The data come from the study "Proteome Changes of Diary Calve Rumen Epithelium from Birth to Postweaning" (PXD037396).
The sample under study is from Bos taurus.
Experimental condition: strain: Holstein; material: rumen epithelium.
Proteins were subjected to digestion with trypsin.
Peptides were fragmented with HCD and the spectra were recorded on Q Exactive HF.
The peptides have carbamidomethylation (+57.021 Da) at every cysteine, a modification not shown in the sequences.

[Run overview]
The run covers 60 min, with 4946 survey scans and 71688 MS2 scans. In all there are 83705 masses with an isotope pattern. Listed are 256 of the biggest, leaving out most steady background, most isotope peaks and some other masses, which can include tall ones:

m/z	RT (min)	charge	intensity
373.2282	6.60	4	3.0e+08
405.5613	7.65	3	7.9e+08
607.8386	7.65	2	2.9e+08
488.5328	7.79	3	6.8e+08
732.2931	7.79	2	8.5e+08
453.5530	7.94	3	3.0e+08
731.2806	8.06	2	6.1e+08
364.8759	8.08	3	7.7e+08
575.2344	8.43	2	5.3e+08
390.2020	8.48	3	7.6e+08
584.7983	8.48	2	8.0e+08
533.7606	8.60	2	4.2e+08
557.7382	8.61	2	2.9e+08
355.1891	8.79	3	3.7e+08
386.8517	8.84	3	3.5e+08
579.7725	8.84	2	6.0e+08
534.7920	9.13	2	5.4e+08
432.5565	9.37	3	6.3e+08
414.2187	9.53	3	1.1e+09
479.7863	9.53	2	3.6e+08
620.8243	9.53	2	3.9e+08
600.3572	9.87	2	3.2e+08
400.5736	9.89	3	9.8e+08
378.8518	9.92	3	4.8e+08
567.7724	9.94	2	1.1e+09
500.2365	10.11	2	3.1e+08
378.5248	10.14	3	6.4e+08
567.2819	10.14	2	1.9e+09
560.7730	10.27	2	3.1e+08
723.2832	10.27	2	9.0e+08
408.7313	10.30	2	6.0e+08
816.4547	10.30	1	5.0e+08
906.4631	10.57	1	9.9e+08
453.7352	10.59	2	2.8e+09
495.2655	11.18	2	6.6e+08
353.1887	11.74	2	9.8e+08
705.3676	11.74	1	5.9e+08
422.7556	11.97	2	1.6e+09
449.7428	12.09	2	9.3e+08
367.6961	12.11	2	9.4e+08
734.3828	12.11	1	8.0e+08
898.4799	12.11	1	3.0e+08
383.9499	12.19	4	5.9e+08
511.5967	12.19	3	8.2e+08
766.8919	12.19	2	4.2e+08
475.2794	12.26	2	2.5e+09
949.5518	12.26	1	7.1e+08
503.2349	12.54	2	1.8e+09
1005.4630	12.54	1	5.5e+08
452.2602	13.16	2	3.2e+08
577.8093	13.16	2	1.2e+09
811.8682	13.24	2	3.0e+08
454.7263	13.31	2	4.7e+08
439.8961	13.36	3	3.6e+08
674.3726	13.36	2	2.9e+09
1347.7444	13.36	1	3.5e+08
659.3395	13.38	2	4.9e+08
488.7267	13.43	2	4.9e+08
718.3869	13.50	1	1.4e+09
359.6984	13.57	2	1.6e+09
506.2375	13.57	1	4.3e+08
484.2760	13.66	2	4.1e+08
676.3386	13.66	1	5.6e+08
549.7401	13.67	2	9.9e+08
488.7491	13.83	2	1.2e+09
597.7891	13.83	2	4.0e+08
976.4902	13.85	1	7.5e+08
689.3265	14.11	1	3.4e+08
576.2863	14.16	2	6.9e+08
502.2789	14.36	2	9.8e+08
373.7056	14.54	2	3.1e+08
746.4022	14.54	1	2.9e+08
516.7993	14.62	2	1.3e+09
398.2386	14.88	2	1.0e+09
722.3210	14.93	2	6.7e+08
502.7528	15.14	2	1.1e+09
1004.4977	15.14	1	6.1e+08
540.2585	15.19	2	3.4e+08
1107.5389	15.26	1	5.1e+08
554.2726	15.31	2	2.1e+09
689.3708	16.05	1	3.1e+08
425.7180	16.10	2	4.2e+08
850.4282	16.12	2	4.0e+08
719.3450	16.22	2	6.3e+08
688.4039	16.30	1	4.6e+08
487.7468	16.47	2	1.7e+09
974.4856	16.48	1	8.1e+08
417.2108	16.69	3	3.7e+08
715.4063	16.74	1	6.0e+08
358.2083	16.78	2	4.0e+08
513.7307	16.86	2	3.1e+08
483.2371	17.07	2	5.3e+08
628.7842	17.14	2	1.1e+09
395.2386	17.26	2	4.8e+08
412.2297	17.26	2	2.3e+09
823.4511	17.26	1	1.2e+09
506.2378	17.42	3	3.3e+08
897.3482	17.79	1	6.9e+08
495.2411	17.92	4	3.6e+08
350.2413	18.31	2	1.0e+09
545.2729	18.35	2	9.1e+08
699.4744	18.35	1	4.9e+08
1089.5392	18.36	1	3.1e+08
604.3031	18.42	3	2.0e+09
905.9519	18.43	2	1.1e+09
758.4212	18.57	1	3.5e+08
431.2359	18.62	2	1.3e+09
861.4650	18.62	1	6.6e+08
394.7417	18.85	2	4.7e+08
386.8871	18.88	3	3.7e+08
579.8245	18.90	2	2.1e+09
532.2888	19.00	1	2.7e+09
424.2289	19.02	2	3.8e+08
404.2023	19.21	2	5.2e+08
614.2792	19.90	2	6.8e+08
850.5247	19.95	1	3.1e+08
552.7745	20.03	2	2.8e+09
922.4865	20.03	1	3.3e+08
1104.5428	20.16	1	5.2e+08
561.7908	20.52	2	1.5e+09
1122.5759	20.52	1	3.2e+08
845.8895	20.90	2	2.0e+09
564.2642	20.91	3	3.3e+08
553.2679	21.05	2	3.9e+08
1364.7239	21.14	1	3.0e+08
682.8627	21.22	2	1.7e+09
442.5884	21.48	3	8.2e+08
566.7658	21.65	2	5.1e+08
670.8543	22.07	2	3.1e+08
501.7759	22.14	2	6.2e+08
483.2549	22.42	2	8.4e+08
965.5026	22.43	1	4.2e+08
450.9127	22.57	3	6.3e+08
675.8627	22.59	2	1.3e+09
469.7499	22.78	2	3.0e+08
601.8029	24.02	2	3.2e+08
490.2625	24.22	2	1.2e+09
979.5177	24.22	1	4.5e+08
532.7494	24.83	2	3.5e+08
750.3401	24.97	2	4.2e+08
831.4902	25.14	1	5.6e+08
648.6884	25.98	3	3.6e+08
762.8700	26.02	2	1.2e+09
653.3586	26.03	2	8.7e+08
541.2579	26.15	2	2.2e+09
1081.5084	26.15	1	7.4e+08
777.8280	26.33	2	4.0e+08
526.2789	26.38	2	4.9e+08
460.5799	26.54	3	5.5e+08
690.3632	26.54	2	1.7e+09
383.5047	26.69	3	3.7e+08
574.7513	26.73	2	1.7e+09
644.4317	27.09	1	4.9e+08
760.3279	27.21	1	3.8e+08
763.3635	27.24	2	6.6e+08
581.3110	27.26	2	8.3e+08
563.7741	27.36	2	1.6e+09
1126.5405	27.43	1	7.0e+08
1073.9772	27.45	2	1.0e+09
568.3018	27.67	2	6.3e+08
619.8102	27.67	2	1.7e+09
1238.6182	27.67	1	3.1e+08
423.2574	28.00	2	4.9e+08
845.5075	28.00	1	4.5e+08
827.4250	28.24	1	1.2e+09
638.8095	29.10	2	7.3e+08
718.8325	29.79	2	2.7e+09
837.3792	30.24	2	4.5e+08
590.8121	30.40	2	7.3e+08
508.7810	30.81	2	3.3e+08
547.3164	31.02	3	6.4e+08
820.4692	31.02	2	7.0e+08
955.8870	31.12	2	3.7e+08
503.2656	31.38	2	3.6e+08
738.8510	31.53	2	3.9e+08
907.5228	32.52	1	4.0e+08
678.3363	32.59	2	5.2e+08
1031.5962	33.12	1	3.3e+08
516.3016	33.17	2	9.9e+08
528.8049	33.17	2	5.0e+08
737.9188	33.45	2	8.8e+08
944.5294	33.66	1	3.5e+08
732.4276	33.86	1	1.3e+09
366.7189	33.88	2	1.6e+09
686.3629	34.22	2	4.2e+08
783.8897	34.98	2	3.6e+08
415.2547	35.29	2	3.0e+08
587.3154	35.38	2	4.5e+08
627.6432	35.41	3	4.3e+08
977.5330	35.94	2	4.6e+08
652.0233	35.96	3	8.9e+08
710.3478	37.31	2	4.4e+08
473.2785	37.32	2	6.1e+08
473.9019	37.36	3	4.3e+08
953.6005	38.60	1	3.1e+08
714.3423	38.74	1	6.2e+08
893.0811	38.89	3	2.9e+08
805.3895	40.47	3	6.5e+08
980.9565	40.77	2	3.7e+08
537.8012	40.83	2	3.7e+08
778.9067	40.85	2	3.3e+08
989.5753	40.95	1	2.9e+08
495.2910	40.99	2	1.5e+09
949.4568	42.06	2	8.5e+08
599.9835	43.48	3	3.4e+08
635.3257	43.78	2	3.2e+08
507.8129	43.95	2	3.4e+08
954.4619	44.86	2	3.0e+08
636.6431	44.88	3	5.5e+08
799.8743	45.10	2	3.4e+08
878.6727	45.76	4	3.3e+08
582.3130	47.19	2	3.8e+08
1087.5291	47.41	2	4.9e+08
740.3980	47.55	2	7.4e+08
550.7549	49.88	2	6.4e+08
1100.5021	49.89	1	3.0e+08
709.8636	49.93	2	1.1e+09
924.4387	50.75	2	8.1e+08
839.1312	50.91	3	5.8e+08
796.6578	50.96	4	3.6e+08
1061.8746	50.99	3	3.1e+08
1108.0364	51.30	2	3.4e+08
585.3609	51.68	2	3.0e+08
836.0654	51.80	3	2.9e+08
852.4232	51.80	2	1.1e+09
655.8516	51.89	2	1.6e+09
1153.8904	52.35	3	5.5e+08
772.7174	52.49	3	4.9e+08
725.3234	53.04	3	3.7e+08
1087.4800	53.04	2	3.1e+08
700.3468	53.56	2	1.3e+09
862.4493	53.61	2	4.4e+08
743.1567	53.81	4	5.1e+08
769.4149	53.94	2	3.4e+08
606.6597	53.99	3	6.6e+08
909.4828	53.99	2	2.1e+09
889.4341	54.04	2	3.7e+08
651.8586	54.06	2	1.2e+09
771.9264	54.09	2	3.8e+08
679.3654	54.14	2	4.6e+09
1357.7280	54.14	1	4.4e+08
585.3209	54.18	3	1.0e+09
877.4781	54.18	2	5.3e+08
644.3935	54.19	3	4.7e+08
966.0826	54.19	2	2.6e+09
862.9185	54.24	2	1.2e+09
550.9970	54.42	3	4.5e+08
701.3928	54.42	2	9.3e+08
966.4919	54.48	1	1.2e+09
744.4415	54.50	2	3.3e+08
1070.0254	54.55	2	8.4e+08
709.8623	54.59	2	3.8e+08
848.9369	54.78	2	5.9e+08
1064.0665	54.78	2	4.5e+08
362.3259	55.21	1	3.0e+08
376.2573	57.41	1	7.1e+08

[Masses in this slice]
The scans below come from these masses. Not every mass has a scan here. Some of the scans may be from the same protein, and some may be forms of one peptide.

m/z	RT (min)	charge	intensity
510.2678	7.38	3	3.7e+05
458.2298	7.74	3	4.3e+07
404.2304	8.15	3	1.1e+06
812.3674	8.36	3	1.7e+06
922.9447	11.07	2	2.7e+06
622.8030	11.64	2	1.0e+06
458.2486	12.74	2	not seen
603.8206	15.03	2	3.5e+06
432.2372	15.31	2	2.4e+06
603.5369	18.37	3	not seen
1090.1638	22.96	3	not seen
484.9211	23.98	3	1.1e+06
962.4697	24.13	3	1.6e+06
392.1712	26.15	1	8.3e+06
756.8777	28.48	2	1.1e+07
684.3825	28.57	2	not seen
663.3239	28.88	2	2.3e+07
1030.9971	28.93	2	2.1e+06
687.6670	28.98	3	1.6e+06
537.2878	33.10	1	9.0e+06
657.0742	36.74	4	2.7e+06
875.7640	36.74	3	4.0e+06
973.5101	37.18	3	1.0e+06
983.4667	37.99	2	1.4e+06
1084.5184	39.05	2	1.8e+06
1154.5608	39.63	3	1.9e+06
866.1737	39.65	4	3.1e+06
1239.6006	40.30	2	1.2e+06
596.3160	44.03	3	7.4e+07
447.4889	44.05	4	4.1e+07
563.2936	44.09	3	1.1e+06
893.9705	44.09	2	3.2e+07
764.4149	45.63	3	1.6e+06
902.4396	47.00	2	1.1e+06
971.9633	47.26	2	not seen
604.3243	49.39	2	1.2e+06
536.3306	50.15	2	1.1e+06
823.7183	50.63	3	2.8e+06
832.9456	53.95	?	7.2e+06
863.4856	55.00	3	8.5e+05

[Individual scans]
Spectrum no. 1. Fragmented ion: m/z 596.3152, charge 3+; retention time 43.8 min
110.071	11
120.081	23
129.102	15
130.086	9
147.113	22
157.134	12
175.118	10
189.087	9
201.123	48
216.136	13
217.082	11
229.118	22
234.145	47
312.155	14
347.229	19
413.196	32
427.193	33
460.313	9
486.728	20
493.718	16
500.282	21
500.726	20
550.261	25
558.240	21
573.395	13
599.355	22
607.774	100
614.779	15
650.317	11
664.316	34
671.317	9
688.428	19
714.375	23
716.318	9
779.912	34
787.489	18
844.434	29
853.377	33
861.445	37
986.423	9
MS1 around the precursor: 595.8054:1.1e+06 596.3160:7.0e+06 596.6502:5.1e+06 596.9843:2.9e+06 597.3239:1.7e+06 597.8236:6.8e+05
Top hit: VESDREHFVDLLLSK
Confidence: confident
Also possible: none close
Source protein: Alpha-1-acid glycoprotein (ORM1, Q3SZR3)
Identified fragments:
immonium H	110.07
immonium F	120.08
y1-H2O	129.10
y1-NH3	130.09
y1	147.11
internal-ES-CO	189.09
a2	201.12
y2-H2O	216.14
internal-ES	217.08
b2	229.12
y2	234.15
y3	347.23
b7^2	427.19
y4	460.31
b8^2	500.73
b9^2	550.26
y5	573.40
b10^2	607.77
b11^2	664.32
y6	688.43
b6	716.32
y13^2	779.91
y7	787.49
y14^2	844.43
b7	853.38

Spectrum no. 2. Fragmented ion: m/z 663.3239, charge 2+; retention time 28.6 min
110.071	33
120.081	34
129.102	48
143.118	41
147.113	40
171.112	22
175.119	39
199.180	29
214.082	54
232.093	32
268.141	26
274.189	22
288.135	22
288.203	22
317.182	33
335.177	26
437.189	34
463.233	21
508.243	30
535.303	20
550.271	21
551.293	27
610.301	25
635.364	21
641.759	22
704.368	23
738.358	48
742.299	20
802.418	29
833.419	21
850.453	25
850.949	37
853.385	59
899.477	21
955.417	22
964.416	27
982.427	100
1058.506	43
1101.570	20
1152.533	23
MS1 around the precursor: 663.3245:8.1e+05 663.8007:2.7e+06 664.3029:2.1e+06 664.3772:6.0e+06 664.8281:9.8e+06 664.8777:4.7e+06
Top hit: FTDKEWETIR via the M+1 peak
Confidence: possible
Also possible: none close
Source protein: L-aminoadipate-semialdehyde dehydrogenase-phosphopantetheinyl transferase (AASDHPPT, A0A3Q1LL63), if the peptide is right
Identified fragments:
immonium F	120.08
y1	175.12
y2	288.20
y5	704.37
y6	833.42
y8-H2O	1058.51

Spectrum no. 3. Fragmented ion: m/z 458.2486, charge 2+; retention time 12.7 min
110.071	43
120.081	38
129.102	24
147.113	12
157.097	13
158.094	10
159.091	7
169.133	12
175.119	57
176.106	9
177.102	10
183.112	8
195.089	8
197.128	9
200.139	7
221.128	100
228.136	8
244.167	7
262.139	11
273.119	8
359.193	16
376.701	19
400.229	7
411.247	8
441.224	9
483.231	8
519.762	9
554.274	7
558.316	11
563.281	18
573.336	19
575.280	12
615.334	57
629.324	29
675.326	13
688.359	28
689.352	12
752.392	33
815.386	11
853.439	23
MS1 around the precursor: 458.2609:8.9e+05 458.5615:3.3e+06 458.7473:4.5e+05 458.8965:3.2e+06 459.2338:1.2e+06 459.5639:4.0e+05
Top hit: VQLSSPER
Confidence: likely
Also possible: INLGDVER (unlikely)
More than one sequence is compatible with the scan.
Source protein: alpha-mannosidase (MAN2C1, F1MWT0), if the peptide is right
Identified fragments (best match):
y1-NH3	158.09
y1	175.12
a2	200.14
b2	228.14
y5	575.28
y6	688.36

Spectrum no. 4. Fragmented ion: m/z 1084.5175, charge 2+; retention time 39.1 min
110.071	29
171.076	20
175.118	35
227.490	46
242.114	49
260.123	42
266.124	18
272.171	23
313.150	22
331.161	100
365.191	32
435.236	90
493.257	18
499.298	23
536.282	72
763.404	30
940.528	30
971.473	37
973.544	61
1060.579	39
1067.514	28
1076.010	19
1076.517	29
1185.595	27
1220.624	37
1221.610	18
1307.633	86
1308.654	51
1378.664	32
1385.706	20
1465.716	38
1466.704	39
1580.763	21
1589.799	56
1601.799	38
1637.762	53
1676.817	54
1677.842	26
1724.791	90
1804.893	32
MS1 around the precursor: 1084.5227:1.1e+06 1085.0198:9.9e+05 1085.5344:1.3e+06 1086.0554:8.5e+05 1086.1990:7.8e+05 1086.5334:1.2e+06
Top hit: STAALSGDSASCSPINITPYR
Confidence: confident
Also possible: none close
Source protein: MGC151537 protein (MAP7, A6QNZ5)
Identified fragments:
b2-H2O	171.08
y1	175.12
b3-H2O	242.11
b3	260.12
b4-H2O	313.15
b4	331.16
y3	435.24
y4	536.28
y6	763.40
y8	973.54
y9	1060.58
p-NH3^2	1076.01
p-NH3^2 iso1	1076.52
y10	1220.62
y11	1307.63
y12	1378.66
y13	1465.72
y15	1637.76
y16	1724.79

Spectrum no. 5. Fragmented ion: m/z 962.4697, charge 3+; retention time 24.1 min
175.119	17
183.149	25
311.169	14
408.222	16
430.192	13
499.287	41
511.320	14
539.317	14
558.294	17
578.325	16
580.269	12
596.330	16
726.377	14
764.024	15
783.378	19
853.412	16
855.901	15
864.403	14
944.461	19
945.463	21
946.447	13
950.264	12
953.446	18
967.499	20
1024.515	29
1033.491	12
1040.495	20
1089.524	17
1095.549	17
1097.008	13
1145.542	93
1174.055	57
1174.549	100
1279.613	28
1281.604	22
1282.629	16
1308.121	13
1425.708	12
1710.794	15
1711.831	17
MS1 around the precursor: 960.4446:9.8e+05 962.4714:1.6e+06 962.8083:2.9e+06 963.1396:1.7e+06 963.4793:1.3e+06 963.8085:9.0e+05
Top hit: unassigned

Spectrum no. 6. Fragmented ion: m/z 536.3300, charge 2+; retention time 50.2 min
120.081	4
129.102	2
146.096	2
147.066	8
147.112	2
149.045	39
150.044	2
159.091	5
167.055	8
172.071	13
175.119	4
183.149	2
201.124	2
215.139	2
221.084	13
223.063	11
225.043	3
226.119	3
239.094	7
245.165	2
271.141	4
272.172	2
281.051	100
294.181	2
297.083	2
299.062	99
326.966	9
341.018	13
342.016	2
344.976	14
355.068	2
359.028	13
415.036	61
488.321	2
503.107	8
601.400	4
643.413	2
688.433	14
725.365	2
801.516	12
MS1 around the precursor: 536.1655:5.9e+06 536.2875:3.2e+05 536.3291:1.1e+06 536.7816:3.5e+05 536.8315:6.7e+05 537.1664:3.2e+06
Top hit: GNVLSLSLLR
Confidence: probable
Also possible: none close
Source protein: alpha-mannosidase (MAN2C1, F1MWT0)
Identified fragments:
b2	172.07
y1	175.12
b3	271.14
y4	488.32
y5	601.40
y6	688.43
y7	801.52

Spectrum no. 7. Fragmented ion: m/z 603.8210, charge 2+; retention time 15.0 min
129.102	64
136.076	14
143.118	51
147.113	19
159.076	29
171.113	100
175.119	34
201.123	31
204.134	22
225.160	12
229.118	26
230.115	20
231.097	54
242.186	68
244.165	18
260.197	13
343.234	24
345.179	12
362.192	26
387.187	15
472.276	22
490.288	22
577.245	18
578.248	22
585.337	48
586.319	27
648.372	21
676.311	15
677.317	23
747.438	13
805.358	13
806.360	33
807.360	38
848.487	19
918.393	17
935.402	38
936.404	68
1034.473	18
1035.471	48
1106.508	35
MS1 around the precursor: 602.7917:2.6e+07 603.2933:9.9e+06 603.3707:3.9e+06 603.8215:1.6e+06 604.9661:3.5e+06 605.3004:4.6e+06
Top hit: TGAETVFEKPK
Confidence: probable
Also possible: none close
Source protein: Musculoskeletal embryonic nuclear protein 1 (MUSTN1, Q32KU9)
Identified fragments:
y1-H2O	129.10
y1	147.11
b2	159.08
b3	230.12
y2	244.17
y5	648.37
y6	747.44
y7	848.49

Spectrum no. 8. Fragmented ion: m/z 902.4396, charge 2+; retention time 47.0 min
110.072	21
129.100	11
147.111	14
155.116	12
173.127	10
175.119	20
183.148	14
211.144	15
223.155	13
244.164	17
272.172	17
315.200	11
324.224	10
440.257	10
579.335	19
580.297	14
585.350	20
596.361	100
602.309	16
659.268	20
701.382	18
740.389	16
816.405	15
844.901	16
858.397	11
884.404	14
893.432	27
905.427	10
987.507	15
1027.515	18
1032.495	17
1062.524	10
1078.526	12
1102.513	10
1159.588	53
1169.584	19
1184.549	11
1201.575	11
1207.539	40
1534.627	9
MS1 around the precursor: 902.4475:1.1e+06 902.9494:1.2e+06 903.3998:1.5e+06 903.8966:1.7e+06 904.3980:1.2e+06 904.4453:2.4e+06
Top hit: FGLFHVDFEDPARPR via the M+1 peak
Confidence: possible
Also possible: none close
Source protein: Cytosolic beta-glucosidase (GBA3, A0A3Q1M378), if the peptide is right
Identified fragments:
immonium H	110.07
y1	175.12
y2	272.17
y5-NH3	579.34
y5	596.36
b5	602.31
b6	701.38
b7	816.41
p-NH3^2	893.43
y8	987.51
y9	1102.51
y10-NH3	1184.55
y10	1201.58
b10	1207.54

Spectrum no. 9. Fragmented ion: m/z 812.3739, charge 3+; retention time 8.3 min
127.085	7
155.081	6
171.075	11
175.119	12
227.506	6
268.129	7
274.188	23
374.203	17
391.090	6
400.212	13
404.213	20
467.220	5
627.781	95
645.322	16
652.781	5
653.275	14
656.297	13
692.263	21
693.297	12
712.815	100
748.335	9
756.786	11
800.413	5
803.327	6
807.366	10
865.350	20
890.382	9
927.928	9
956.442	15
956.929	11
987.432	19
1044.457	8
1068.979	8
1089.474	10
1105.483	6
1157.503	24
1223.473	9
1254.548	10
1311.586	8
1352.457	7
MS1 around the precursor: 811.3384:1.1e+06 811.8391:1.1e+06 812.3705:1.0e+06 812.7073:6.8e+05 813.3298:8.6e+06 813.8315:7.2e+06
Top hit: GPSGPQGPSGP[Oxidation]P[Oxidation]GP[Oxidation]KGNSGEP[Oxidation]GAP[Oxidation]GSK
Confidence: unlikely
Also possible: none close
Source protein: Collagen alpha-1(I) chain (COL1A1, P02453), if the peptide is right
Identified fragments:
a2	127.09
b2	155.08
y4	404.21
y7	645.32
b9-NH3	748.34
y17^2	807.37
y20^2	927.93
y21^2	956.44
y23^2	1068.98
y12	1089.47
b13	1105.48

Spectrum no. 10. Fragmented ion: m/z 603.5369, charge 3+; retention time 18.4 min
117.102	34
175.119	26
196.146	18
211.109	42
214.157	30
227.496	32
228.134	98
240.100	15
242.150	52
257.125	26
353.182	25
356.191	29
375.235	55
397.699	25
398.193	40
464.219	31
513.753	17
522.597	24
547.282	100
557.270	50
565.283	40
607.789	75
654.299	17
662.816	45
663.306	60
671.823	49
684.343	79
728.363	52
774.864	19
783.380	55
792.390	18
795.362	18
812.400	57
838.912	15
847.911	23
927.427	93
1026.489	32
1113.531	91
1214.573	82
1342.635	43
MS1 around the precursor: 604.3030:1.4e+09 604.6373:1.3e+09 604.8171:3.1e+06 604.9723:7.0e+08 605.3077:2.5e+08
Top hit: unknown
Seems to contain ions of: VQQLQTSVDQHGDSLR (3+, m/z 604.30): y1 175.12, b2 228.13, b3 356.19, y3 375.24, y5 547.28, y6 684.34, y7 812.40, y8 927.43, y10 1113.53, y11 1214.57, y12 1342.64

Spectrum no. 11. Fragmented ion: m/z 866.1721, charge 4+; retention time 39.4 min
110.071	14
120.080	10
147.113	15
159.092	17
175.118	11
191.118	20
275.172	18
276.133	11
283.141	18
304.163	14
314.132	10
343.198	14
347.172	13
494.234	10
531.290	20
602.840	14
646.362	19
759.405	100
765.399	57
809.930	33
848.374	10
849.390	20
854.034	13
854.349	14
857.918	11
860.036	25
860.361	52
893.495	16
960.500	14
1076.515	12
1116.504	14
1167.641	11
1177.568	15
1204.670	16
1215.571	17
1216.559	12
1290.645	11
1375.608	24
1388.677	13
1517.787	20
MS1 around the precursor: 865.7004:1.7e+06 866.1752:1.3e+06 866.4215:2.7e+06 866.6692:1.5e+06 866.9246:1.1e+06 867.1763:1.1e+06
Top hit: AFQFVEAHGEVCPANWTPESPTIKPHPTASR
Confidence: probable
Also possible: none close
Source protein: Thioredoxin-dependent peroxide reductase, mitochondrial (PRDX3, P35705)
Identified fragments:
immonium H	110.07
immonium F	120.08
immonium W	159.09
y1	175.12
a2	191.12
internal-FQ	276.13
internal-PAN	283.14
internal-PES	314.13
b3	347.17
b4	494.23
y5	531.29
y11^2	602.84
y12^2	646.36
y14^2	759.41
y7	765.40
y15^2	809.93
y8	893.50
b10	1116.50
y11	1204.67
b11	1215.57
b12	1375.61
b25-H2O^2	1388.68
y14	1517.79

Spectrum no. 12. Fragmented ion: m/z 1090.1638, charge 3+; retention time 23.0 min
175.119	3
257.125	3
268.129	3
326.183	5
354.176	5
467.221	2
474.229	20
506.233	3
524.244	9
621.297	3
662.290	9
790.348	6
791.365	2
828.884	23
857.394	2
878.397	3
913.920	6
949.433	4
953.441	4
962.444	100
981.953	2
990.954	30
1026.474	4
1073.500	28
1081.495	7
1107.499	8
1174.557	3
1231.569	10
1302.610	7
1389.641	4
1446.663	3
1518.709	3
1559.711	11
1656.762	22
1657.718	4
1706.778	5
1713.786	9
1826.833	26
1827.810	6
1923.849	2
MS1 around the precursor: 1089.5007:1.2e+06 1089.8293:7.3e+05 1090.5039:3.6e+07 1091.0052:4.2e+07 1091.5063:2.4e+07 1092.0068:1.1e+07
Top hit: unidentified

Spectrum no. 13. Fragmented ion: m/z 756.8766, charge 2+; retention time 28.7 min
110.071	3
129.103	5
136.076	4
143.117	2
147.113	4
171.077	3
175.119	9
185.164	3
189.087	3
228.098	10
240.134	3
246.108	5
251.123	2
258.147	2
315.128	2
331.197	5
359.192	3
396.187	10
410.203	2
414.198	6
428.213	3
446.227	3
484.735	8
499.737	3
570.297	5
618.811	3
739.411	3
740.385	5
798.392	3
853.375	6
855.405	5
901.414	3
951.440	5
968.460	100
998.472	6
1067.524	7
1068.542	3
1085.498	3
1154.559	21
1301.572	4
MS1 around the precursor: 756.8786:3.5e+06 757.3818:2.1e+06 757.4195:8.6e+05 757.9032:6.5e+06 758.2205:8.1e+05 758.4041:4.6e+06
Top hit: STGISVPGPM[Oxidation]GPSGPR
Confidence: likely
Also possible: STGISVP[Oxidation]GPMGPSGPR (unlikely)
These differ only in where the modification sits.
Source protein: Collagen alpha-1(I) chain (COL1A1, P02453)
Identified fragments (best match):
b2-H2O	171.08
y1	175.12
b2	189.09
b3-H2O	228.10
internal-GIS-H2O	240.13
b3	246.11
internal-GIS	258.15
a4	331.20
b4	359.19
b5-H2O	428.21
b5	446.23
y10^2	484.74
y6	570.30
y10-NH3	951.44
y10	968.46
y11	1067.52
y12	1154.56

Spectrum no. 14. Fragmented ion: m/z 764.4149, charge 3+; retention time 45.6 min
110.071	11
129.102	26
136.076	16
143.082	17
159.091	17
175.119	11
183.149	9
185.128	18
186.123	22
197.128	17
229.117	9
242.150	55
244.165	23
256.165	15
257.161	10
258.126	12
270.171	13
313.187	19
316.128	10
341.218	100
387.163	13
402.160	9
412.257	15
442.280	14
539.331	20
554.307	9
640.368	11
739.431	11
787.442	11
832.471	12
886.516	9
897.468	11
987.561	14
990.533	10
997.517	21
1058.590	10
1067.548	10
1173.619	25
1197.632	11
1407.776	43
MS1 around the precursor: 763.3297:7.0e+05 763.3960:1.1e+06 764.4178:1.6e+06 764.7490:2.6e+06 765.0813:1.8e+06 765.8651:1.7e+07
Top hit: AAVAWEAGKPLSIEEVEVAPPK
Confidence: confident
Also possible: none close
Source protein: Alcohol dehydrogenase class-3 (ADH5, Q3ZC42)
Identified fragments:
y1-H2O	129.10
b2	143.08
immonium W	159.09
internal-GK	186.12
internal-EV	229.12
b3	242.15
y2	244.17
y5^2	256.17
internal-AGK	257.16
b4	313.19
internal-WE	316.13
y3	341.22
internal-AWE	387.16
y4	412.26
y6	640.37
y7	739.43
y16^2	832.47
y9	997.52
y11	1197.63
y13	1407.78

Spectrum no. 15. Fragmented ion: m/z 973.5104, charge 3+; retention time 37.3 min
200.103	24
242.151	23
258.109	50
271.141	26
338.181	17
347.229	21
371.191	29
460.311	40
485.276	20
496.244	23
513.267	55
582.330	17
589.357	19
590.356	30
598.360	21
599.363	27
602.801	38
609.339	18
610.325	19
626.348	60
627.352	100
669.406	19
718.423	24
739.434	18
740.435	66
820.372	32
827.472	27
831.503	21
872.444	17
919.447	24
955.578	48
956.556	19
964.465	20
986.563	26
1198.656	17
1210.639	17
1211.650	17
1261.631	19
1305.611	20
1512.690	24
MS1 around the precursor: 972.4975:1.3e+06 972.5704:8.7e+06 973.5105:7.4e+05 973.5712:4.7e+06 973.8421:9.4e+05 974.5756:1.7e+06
Top hit: AADLQLEMTQEPHKKPDPSQPLLFGK
Confidence: possible
Also possible: none close
Source protein: Branched-chain-amino-acid aminotransferase, mitochondrial (BCAT2, Q5EA40), if the peptide is right
Identified fragments:
b3	258.11
b4	371.19
y9-NH3^2	485.28
y9	986.56
y11	1198.66
y21^2	1210.64

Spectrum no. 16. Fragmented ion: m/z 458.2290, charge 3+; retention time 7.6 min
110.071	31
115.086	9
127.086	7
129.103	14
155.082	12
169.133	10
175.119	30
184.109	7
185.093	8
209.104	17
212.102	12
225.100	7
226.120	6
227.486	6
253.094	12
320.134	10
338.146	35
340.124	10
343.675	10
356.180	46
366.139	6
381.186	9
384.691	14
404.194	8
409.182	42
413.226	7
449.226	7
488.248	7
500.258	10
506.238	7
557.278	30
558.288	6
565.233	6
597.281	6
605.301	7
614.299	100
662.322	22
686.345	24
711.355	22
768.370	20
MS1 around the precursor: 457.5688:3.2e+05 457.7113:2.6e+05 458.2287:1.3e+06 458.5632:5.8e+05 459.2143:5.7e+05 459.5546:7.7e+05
Top hit: AEHAPVGPGGSTHR
Confidence: confident
Also possible: none close
Source protein: GIT ArfGAP 1 (GIT1, A0A3Q1M7Q3)
Identified fragments:
immonium H	110.07
internal-GP-CO	127.09
internal-GP	155.08
y1	175.12
internal-HA	209.10
internal-GPG	212.10
b3-H2O	320.13
b3	338.15
y7^2	356.18
a4	381.19
y8^2	384.69
b4	409.18
y3	413.23
y4	500.26
b5	506.24
y5	557.28
b6	605.30
y6	614.30
b7	662.32
y7	711.36
y8	768.37

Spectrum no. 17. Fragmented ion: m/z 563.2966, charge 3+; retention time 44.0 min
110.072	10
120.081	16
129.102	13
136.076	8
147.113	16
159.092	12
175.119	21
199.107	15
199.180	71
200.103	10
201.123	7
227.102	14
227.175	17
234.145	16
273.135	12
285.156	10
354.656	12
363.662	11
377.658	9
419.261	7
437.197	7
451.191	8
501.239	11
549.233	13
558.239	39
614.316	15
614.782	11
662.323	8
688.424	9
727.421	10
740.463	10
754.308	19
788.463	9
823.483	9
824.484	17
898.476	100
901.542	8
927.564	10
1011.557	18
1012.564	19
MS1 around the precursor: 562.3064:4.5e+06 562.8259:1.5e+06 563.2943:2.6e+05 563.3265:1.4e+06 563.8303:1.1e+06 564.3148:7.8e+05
Relative to scan 1, the neutral mass is about 99.06 Da lighter. The peaks in common include that scan's y1, y2 and y6. Shifted by that mass, divided by the ion's charge: that scan's b7 to 754.31 (b6 here), b7^2 to 377.66 (b6^2 here), b8^2 to 451.19 (b7^2 here), b10^2 to 558.24 (b9^2 here), b11^2 to 614.78 (b10^2 here).
Top hit: ESDREHFVDLLLSK
Confidence: confident
Also possible: none close
Source protein: Alpha-1-acid glycoprotein (ORM1, Q3SZR3)
Identified fragments:
immonium H	110.07
immonium F	120.08
y1-H2O	129.10
y1	147.11
y2	234.15
b6^2	377.66
b7^2	451.19
b9-H2O^2	549.23
b9^2	558.24
b10^2	614.78
b11-H2O^2	662.32
y6	688.42
b6	754.31

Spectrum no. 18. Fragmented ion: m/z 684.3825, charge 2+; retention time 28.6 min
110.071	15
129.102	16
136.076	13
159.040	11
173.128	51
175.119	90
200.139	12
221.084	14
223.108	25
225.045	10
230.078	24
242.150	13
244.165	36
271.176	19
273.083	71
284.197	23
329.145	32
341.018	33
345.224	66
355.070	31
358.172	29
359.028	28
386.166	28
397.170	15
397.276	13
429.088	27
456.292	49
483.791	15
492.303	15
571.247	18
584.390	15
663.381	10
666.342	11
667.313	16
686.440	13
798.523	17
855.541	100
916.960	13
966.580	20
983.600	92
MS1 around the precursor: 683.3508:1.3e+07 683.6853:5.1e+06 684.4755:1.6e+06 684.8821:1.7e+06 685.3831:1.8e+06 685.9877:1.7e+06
Top hit: no confident match

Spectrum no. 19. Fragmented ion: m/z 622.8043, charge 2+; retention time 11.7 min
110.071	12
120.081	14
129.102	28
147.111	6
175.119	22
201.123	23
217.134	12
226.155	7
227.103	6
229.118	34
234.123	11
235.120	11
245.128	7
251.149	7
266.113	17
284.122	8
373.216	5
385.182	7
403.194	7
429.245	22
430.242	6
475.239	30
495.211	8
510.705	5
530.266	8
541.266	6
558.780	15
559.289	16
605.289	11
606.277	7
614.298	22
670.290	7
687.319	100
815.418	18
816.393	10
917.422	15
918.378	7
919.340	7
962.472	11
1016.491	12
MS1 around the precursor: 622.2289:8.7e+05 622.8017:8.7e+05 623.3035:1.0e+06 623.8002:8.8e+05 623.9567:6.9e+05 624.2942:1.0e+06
Top hit: VEVTEEEPANK
Confidence: confident
Also possible: none close
Source protein: Surfeit locus protein 6 (SURF6, Q0VCY3)
Identified fragments:
y1-H2O	129.10
y1	147.11
a2	201.12
internal-EP	227.10
b2	229.12
y4	429.25
y5-NH3	541.27
b6	687.32
y8	917.42
y9	1016.49

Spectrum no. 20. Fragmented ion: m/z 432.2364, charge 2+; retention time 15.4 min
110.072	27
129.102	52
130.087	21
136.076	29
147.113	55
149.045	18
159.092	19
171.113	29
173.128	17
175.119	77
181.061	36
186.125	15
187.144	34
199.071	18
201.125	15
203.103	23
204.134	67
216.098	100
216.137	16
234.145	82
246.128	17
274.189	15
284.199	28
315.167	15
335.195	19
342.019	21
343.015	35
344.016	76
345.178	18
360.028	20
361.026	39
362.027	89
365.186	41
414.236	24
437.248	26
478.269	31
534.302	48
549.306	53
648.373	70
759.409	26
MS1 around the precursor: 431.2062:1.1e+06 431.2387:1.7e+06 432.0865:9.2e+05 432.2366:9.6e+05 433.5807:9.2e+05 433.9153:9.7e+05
Top hit: SQVALMSK
Confidence: confident
Also possible: none close
Source protein: Cytosolic beta-glucosidase (GBA3, A0A3Q1M378)
Identified fragments:
y1-H2O	129.10
y1-NH3	130.09
y1	147.11
b2-NH3	199.07
b2	216.10
y2-H2O	216.14
y2	234.15
internal-VAL	284.20
b3	315.17
y3	365.19
y4	478.27
y5	549.31
y6	648.37
y7-NH3	759.41

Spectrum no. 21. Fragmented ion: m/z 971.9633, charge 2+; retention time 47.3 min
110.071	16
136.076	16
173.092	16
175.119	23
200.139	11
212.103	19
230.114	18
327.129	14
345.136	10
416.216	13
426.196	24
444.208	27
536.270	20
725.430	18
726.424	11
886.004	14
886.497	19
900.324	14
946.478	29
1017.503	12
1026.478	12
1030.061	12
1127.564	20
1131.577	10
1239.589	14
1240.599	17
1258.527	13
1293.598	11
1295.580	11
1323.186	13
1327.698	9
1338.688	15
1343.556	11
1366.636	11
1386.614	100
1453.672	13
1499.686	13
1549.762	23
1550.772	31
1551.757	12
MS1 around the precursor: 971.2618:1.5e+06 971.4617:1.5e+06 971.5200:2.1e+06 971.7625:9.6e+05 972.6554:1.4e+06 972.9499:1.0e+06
Top hit: AGDTVIPLYIPQCGECK plus a sodium ion in place of a proton (+21.982 Da), site not determined
Confidence: possible
Also possible: none close
Source protein: Alcohol dehydrogenase class-3 (ADH5, Q3ZC42), if the peptide is right
Identified fragments:
immonium Y	136.08
b4-H2O	327.13
b4	345.14
b5-H2O	426.20
b5	444.21
y7	900.32
y11	1386.61
y12	1499.69

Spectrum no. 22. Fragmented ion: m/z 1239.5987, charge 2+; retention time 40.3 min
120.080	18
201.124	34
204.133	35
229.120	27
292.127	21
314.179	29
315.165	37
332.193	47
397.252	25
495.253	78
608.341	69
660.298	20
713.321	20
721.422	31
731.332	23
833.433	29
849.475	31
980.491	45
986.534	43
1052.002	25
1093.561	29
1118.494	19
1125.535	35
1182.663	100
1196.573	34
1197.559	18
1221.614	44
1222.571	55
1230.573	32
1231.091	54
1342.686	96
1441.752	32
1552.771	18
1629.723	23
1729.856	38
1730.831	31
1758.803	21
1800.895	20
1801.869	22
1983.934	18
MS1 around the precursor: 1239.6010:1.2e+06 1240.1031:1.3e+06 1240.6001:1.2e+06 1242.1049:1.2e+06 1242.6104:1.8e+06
Top hit: EVFGSGTACQVCPVHQILYQGK
Confidence: confident
Also possible: none close
Source protein: Branched-chain-amino-acid aminotransferase, mitochondrial (BCAT2, Q5EA40)
Identified fragments:
immonium F	120.08
a2	201.12
y2	204.13
b2	229.12
internal-YQ	292.13
y3-H2O	314.18
y3-NH3	315.17
y3	332.19
y4	495.25
y5	608.34
b7-H2O	660.30
y6	721.42
b8-H2O	731.33
y7	849.48
y8	986.53
y19^2	1052.00
b11-H2O	1118.49
y20^2	1125.54
y10	1182.66
p-H2O^2	1230.57
p-NH3^2	1231.09
y11	1342.69
y12	1441.75
y13-NH3	1552.77
b15	1629.72
y14	1729.86
y15	1800.90
b18	1983.93

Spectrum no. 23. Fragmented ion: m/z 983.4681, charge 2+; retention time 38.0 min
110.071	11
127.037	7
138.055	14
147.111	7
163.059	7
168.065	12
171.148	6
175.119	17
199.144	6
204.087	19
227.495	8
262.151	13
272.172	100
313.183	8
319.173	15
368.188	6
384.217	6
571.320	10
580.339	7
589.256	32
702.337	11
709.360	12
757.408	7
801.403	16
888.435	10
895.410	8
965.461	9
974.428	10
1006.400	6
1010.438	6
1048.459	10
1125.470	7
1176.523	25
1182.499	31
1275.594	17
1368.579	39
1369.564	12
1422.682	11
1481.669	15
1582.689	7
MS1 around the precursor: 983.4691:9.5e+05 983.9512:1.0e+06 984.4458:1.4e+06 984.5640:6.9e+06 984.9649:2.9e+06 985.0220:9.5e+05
Top hit: VVNATLWGDDADKFDGSR
Confidence: confident
Also possible: none close
Source protein: Replication protein A subunit (RPA1, Q0VCV0)
Identified fragments:
a2	171.15
y1	175.12
b2	199.14
y2	262.15
b3	313.18
y3	319.17
b4	384.22
b6-H2O	580.34
y6	709.36
y8	895.41
y9	1010.44
y10	1125.47
y11	1182.50
y12	1368.58
y13	1481.67
y14	1582.69

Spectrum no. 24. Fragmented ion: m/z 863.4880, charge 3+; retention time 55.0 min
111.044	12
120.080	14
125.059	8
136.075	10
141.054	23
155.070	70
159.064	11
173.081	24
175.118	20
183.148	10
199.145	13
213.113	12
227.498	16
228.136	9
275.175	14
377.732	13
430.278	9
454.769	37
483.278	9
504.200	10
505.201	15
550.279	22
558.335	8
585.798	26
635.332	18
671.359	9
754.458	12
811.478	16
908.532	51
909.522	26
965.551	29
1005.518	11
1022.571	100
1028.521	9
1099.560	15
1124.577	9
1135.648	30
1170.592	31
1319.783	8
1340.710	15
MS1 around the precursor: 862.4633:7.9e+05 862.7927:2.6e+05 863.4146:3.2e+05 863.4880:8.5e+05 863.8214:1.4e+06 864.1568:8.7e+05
Top hit: GMGSGLLQNLGAAVAILGGPGPVQGVVR
Confidence: confident
Also possible: none close
Source protein: Superoxide dismutase [Cu-Zn] (CCS, A0AAA9TPX1)
Identified fragments:
y1	175.12
internal-VV	199.15
internal-NL	228.14
y7^2	377.73
y4	430.28
y9^2	454.77
y10^2	483.28
y5	558.34
y7	754.46
y8	811.48
y9	908.53
y10	965.55
y11	1022.57
b11	1028.52
b12	1099.56
y12	1135.65
b13	1170.59
y14	1319.78
b15	1340.71

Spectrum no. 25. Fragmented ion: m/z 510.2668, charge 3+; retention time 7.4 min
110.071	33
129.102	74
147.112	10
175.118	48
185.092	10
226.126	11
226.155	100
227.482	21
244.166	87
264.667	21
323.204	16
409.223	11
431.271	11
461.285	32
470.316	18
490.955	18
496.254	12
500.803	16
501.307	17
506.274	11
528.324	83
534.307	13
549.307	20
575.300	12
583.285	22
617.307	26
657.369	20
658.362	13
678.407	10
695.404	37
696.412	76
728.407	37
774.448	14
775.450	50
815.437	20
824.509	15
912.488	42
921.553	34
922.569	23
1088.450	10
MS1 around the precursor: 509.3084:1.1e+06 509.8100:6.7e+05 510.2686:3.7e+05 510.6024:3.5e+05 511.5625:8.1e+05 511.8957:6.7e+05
Top hit: KICSQPSAEPQKR
Confidence: confident
Also possible: none close
Source protein: Surfeit locus protein 6 (SURF6, Q0VCY3)
Identified fragments:
y1	175.12
y4^2	264.67
y3	431.27
y4	528.32
b5	617.31
y5	657.37
y6	728.41
y7	815.44
y8	912.49

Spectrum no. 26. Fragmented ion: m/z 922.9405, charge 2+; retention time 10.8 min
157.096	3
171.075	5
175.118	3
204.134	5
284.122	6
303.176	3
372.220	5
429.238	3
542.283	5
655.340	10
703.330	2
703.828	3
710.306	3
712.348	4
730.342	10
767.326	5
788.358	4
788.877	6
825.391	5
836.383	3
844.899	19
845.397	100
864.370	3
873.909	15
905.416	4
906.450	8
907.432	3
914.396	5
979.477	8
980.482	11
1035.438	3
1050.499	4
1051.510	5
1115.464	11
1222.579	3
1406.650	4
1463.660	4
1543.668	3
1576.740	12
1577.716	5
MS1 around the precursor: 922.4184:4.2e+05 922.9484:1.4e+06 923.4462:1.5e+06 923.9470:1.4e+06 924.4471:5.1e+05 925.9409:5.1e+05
Top hit: VGP[Oxidation]P[Oxidation]GPSGNAGPP[Oxidation]GP[Oxidation]P[Oxidation]GPAGK
Confidence: possible
Also possible: none close
Source protein: Collagen alpha-1(I) chain (COL1A1, P02453), if the peptide is right
Identified fragments:
b2	157.10
y2	204.13
internal-GP[Oxidation]P[Oxidation]	284.12
y4	372.22
y5	429.24
y6	542.28
y7	655.34
y16^2	703.33
y16^2 iso1	703.83
y8	712.35
y18^2	788.36
y9	825.39
y19-NH3^2	836.38
y19^2	844.90
b11-H2O	905.42
y11	979.48
y12	1050.50

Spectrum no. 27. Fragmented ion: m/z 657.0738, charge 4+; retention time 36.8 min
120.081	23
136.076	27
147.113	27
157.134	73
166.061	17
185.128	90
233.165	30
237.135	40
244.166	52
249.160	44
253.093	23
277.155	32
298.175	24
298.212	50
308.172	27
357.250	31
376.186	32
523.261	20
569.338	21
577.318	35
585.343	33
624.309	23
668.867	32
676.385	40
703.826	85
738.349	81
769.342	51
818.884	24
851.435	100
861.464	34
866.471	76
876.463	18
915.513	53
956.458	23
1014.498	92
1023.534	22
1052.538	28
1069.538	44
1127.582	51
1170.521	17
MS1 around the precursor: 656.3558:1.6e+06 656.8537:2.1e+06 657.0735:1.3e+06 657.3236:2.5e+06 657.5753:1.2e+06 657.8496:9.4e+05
Top hit: VHAIQCDVRDPDMVQNAVSETIK
Confidence: probable
Also possible: none close
Source protein: 2,4-dienoyl-CoA reductase [(3E)-enoyl-CoA-producing], mitochondrial (DECR1, A0A3Q1LNW7)
Identified fragments:
y1	147.11
b2	237.14
b3	308.17
y5	577.32
y6	676.39
b12^2	703.83
b13^2	769.34
b14^2	818.88
y8	861.46
Probably mixed in: AILYLNTGYQR (2+, m/z 656.35): b2 185.13, b3 298.21, y4 523.26, y5 624.31, y6 738.35, y7 851.44, y8 1014.50, y9 1127.58

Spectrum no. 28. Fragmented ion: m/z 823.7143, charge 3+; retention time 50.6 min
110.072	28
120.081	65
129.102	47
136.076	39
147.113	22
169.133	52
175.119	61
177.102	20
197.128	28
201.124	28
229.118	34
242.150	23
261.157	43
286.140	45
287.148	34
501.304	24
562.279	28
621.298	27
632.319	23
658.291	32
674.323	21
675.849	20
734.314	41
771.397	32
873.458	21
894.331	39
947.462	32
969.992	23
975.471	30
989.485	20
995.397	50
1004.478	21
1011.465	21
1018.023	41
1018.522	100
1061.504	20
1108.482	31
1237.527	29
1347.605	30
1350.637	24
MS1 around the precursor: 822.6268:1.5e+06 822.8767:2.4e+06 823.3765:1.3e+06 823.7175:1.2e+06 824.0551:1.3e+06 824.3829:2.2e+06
Top hit: TNHSAFLFGFGDGGGGPTQTMVDR
Confidence: probable
Also possible: none close
Source protein: alpha-mannosidase (MAN2C1, F1MWT0)
Identified fragments:
immonium H	110.07
immonium F	120.08
y1	175.12
y5	621.30
b6	658.29
y8	947.46
b9	975.47
y9	1004.48
y10	1061.50
y14	1347.61

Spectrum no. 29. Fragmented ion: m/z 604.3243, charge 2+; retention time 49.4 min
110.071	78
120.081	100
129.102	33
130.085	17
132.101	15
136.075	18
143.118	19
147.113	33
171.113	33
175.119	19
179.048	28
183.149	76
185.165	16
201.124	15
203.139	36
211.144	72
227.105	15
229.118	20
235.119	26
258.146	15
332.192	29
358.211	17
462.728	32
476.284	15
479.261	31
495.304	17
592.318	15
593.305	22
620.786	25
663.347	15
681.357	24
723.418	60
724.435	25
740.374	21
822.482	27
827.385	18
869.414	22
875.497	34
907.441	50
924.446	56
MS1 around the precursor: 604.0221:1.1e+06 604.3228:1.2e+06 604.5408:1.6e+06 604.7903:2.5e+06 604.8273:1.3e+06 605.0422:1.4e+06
Top hit: LGIPDAMSYIK
Confidence: probable
Also possible: none close
Source protein: E3 UFM1-protein ligase 1 (UFL1, A1A4I9)
Identified fragments:
y1-H2O	129.10
y1-NH3	130.09
immonium Y	136.08
a2	143.12
y1	147.11
b2	171.11
y8^2	462.73
y8	924.45

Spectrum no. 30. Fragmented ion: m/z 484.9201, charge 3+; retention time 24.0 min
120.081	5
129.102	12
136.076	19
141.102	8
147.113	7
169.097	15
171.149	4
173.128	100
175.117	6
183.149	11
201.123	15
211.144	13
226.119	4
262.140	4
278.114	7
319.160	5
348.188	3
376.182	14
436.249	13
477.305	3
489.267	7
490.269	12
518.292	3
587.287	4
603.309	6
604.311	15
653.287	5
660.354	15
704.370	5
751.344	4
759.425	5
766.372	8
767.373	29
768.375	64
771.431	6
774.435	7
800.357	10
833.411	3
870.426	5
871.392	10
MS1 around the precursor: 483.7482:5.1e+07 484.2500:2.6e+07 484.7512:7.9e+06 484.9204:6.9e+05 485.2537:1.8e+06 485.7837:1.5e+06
Top hit: KFTDKEWETIR
Confidence: probable
Also possible: none close
Source protein: L-aminoadipate-semialdehyde dehydrogenase-phosphopantetheinyl transferase (AASDHPPT, A0A3Q1LL63)
Identified fragments:
immonium F	120.08
y1	175.12
y4	518.29
b5-NH3	603.31
y5	704.37
y6	833.41

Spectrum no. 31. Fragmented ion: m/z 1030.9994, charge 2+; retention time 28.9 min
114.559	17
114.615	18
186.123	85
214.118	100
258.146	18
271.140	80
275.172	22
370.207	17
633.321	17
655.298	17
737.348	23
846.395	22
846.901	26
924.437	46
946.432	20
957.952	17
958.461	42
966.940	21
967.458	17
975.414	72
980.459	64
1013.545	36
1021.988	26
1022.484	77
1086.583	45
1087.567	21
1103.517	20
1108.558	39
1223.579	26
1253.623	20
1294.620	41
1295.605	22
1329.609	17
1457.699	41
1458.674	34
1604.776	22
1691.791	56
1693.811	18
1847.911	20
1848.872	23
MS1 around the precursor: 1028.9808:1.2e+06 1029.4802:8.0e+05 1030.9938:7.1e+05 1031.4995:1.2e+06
Top hit: NVGVSFYADKPEVTQEQK plus a sodium ion in place of a proton (+21.982 Da), site not determined
Confidence: probable
Also possible: none close
Source protein: Alpha-1-acid glycoprotein (ORM1, Q3SZR3)
Identified fragments:
a2	186.12
b2	214.12
y2-NH3	258.15
b3	271.14
y2	275.17
b4	370.21
y5	633.32
y14^2	846.40
y14^2 iso1	846.90
y16^2	924.44
b17^2	957.95
b9	975.41
p-H2O^2	1021.99
p-NH3^2	1022.48
y9	1086.58
b10	1103.52
y10	1223.58
y11	1294.62
b12	1329.61
y12	1457.70
y13	1604.78
y14	1691.79
y16	1847.91

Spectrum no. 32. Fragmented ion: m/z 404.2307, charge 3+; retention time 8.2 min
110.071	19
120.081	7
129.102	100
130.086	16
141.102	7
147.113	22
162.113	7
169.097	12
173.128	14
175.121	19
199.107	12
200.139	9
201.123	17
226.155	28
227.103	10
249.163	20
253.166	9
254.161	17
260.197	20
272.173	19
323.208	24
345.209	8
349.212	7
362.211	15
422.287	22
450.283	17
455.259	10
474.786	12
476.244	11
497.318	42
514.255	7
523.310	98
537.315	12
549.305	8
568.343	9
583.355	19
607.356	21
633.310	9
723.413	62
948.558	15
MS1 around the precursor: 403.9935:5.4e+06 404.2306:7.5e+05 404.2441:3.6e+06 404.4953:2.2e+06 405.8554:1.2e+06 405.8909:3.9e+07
Top hit: RPPVKEEDLK
Confidence: probable
Also possible: none close
Source protein: Musculoskeletal embryonic nuclear protein 1 (MUSTN1, Q32KU9)
Identified fragments:
y1-H2O	129.10
y1-NH3	130.09
y1	147.11
b2	254.16
y2	260.20
b6-H2O^2	345.21
a4	422.29
b4	450.28
b8^2	476.24
y5	633.31

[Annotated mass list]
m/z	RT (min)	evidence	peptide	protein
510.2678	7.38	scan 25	KICSQPSAEPQKR	SURF6
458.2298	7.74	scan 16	AEHAPVGPGGSTHR	GIT1
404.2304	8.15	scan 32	RPPVKEEDLK	MUSTN1
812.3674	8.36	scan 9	GPSGPQGPSGP[Oxidation]P[Oxidation]GP[Oxidation]KGNSGEP[Oxidation]GAP[Oxidation]GSK (only a guess)	COL1A1, if the peptide is right
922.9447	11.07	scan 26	VGP[Oxidation]P[Oxidation]GPSGNAGPP[Oxidation]GP[Oxidation]P[Oxidation]GPAGK (only a guess)	COL1A1, if the peptide is right
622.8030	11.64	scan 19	VEVTEEEPANK	SURF6
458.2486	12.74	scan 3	VQLSSPER (uncertain)	MAN2C1, if the peptide is right
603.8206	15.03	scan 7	TGAETVFEKPK	MUSTN1
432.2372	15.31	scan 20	SQVALMSK	GBA3
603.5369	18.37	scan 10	no label	-
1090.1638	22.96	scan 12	no label	-
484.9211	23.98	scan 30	KFTDKEWETIR	AASDHPPT
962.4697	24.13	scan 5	no label	-
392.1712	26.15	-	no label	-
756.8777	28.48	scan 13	STGISVPGPM[Oxidation]GPSGPR (site uncertain)	COL1A1
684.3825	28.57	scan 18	no label	-
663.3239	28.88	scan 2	FTDKEWETIR via the M+1 peak (uncertain)	AASDHPPT, if the peptide is right
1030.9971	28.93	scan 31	NVGVSFYADKPEVTQEQK with a sodium ion in place of a proton (+21.982 Da) (unlocalised)	ORM1
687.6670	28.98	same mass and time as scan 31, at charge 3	NVGVSFYADKPEVTQEQK with a sodium ion in place of a proton (+21.982 Da) (unlocalised)	ORM1
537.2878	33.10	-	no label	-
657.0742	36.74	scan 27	VHAIQCDVRDPDMVQNAVSETIK	DECR1
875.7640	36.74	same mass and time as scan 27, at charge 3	VHAIQCDVRDPDMVQNAVSETIK	DECR1
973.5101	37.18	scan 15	AADLQLEMTQEPHKKPDPSQPLLFGK (uncertain)	BCAT2, if the peptide is right
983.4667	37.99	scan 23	VVNATLWGDDADKFDGSR	RPA1
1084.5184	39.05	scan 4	STAALSGDSASCSPINITPYR	MAP7
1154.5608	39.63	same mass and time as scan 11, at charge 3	AFQFVEAHGEVCPANWTPESPTIKPHPTASR	PRDX3
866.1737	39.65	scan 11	AFQFVEAHGEVCPANWTPESPTIKPHPTASR	PRDX3
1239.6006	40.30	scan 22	EVFGSGTACQVCPVHQILYQGK	BCAT2
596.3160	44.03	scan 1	VESDREHFVDLLLSK	ORM1
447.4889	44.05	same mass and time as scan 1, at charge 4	VESDREHFVDLLLSK	ORM1
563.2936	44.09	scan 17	ESDREHFVDLLLSK	ORM1
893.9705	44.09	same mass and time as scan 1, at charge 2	VESDREHFVDLLLSK	ORM1
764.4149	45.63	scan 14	AAVAWEAGKPLSIEEVEVAPPK	ADH5
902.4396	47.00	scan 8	FGLFHVDFEDPARPR via the M+1 peak (only a guess)	GBA3, if the peptide is right
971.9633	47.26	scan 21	AGDTVIPLYIPQCGECK + a sodium ion in place of a proton (+21.982 Da) (site open) (only a guess)	ADH5, if the peptide is right
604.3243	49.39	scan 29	LGIPDAMSYIK	UFL1
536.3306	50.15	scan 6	GNVLSLSLLR	MAN2C1
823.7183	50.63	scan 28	TNHSAFLFGFGDGGGGPTQTMVDR	MAN2C1
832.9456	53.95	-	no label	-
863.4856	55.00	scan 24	GMGSGLLQNLGAAVAILGGPGPVQGVVR	CCS

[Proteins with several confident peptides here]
- Scans 1, 17 and 31: 3 peptides of Alpha-1-acid glycoprotein (ORM1, Q3SZR3). These scans cover residues 110-124 and 140-157 of its 202 residues.
- Scans 6 and 28: 2 peptides of alpha-mannosidase (MAN2C1, F1MWT0). These scans cover residues 420-443 and 847-856 of its 1008 residues. Scan 3 may belong here too.
- Scans 7 and 32: 2 peptides of Musculoskeletal embryonic nuclear protein 1 (MUSTN1, Q32KU9). These scans cover residues 15-24 and 63-73 of its 82 residues.
- Scans 19 and 25: 2 peptides of Surfeit locus protein 6 (SURF6, Q0VCY3). These scans cover residues 17-29 and 195-205 of its 353 residues.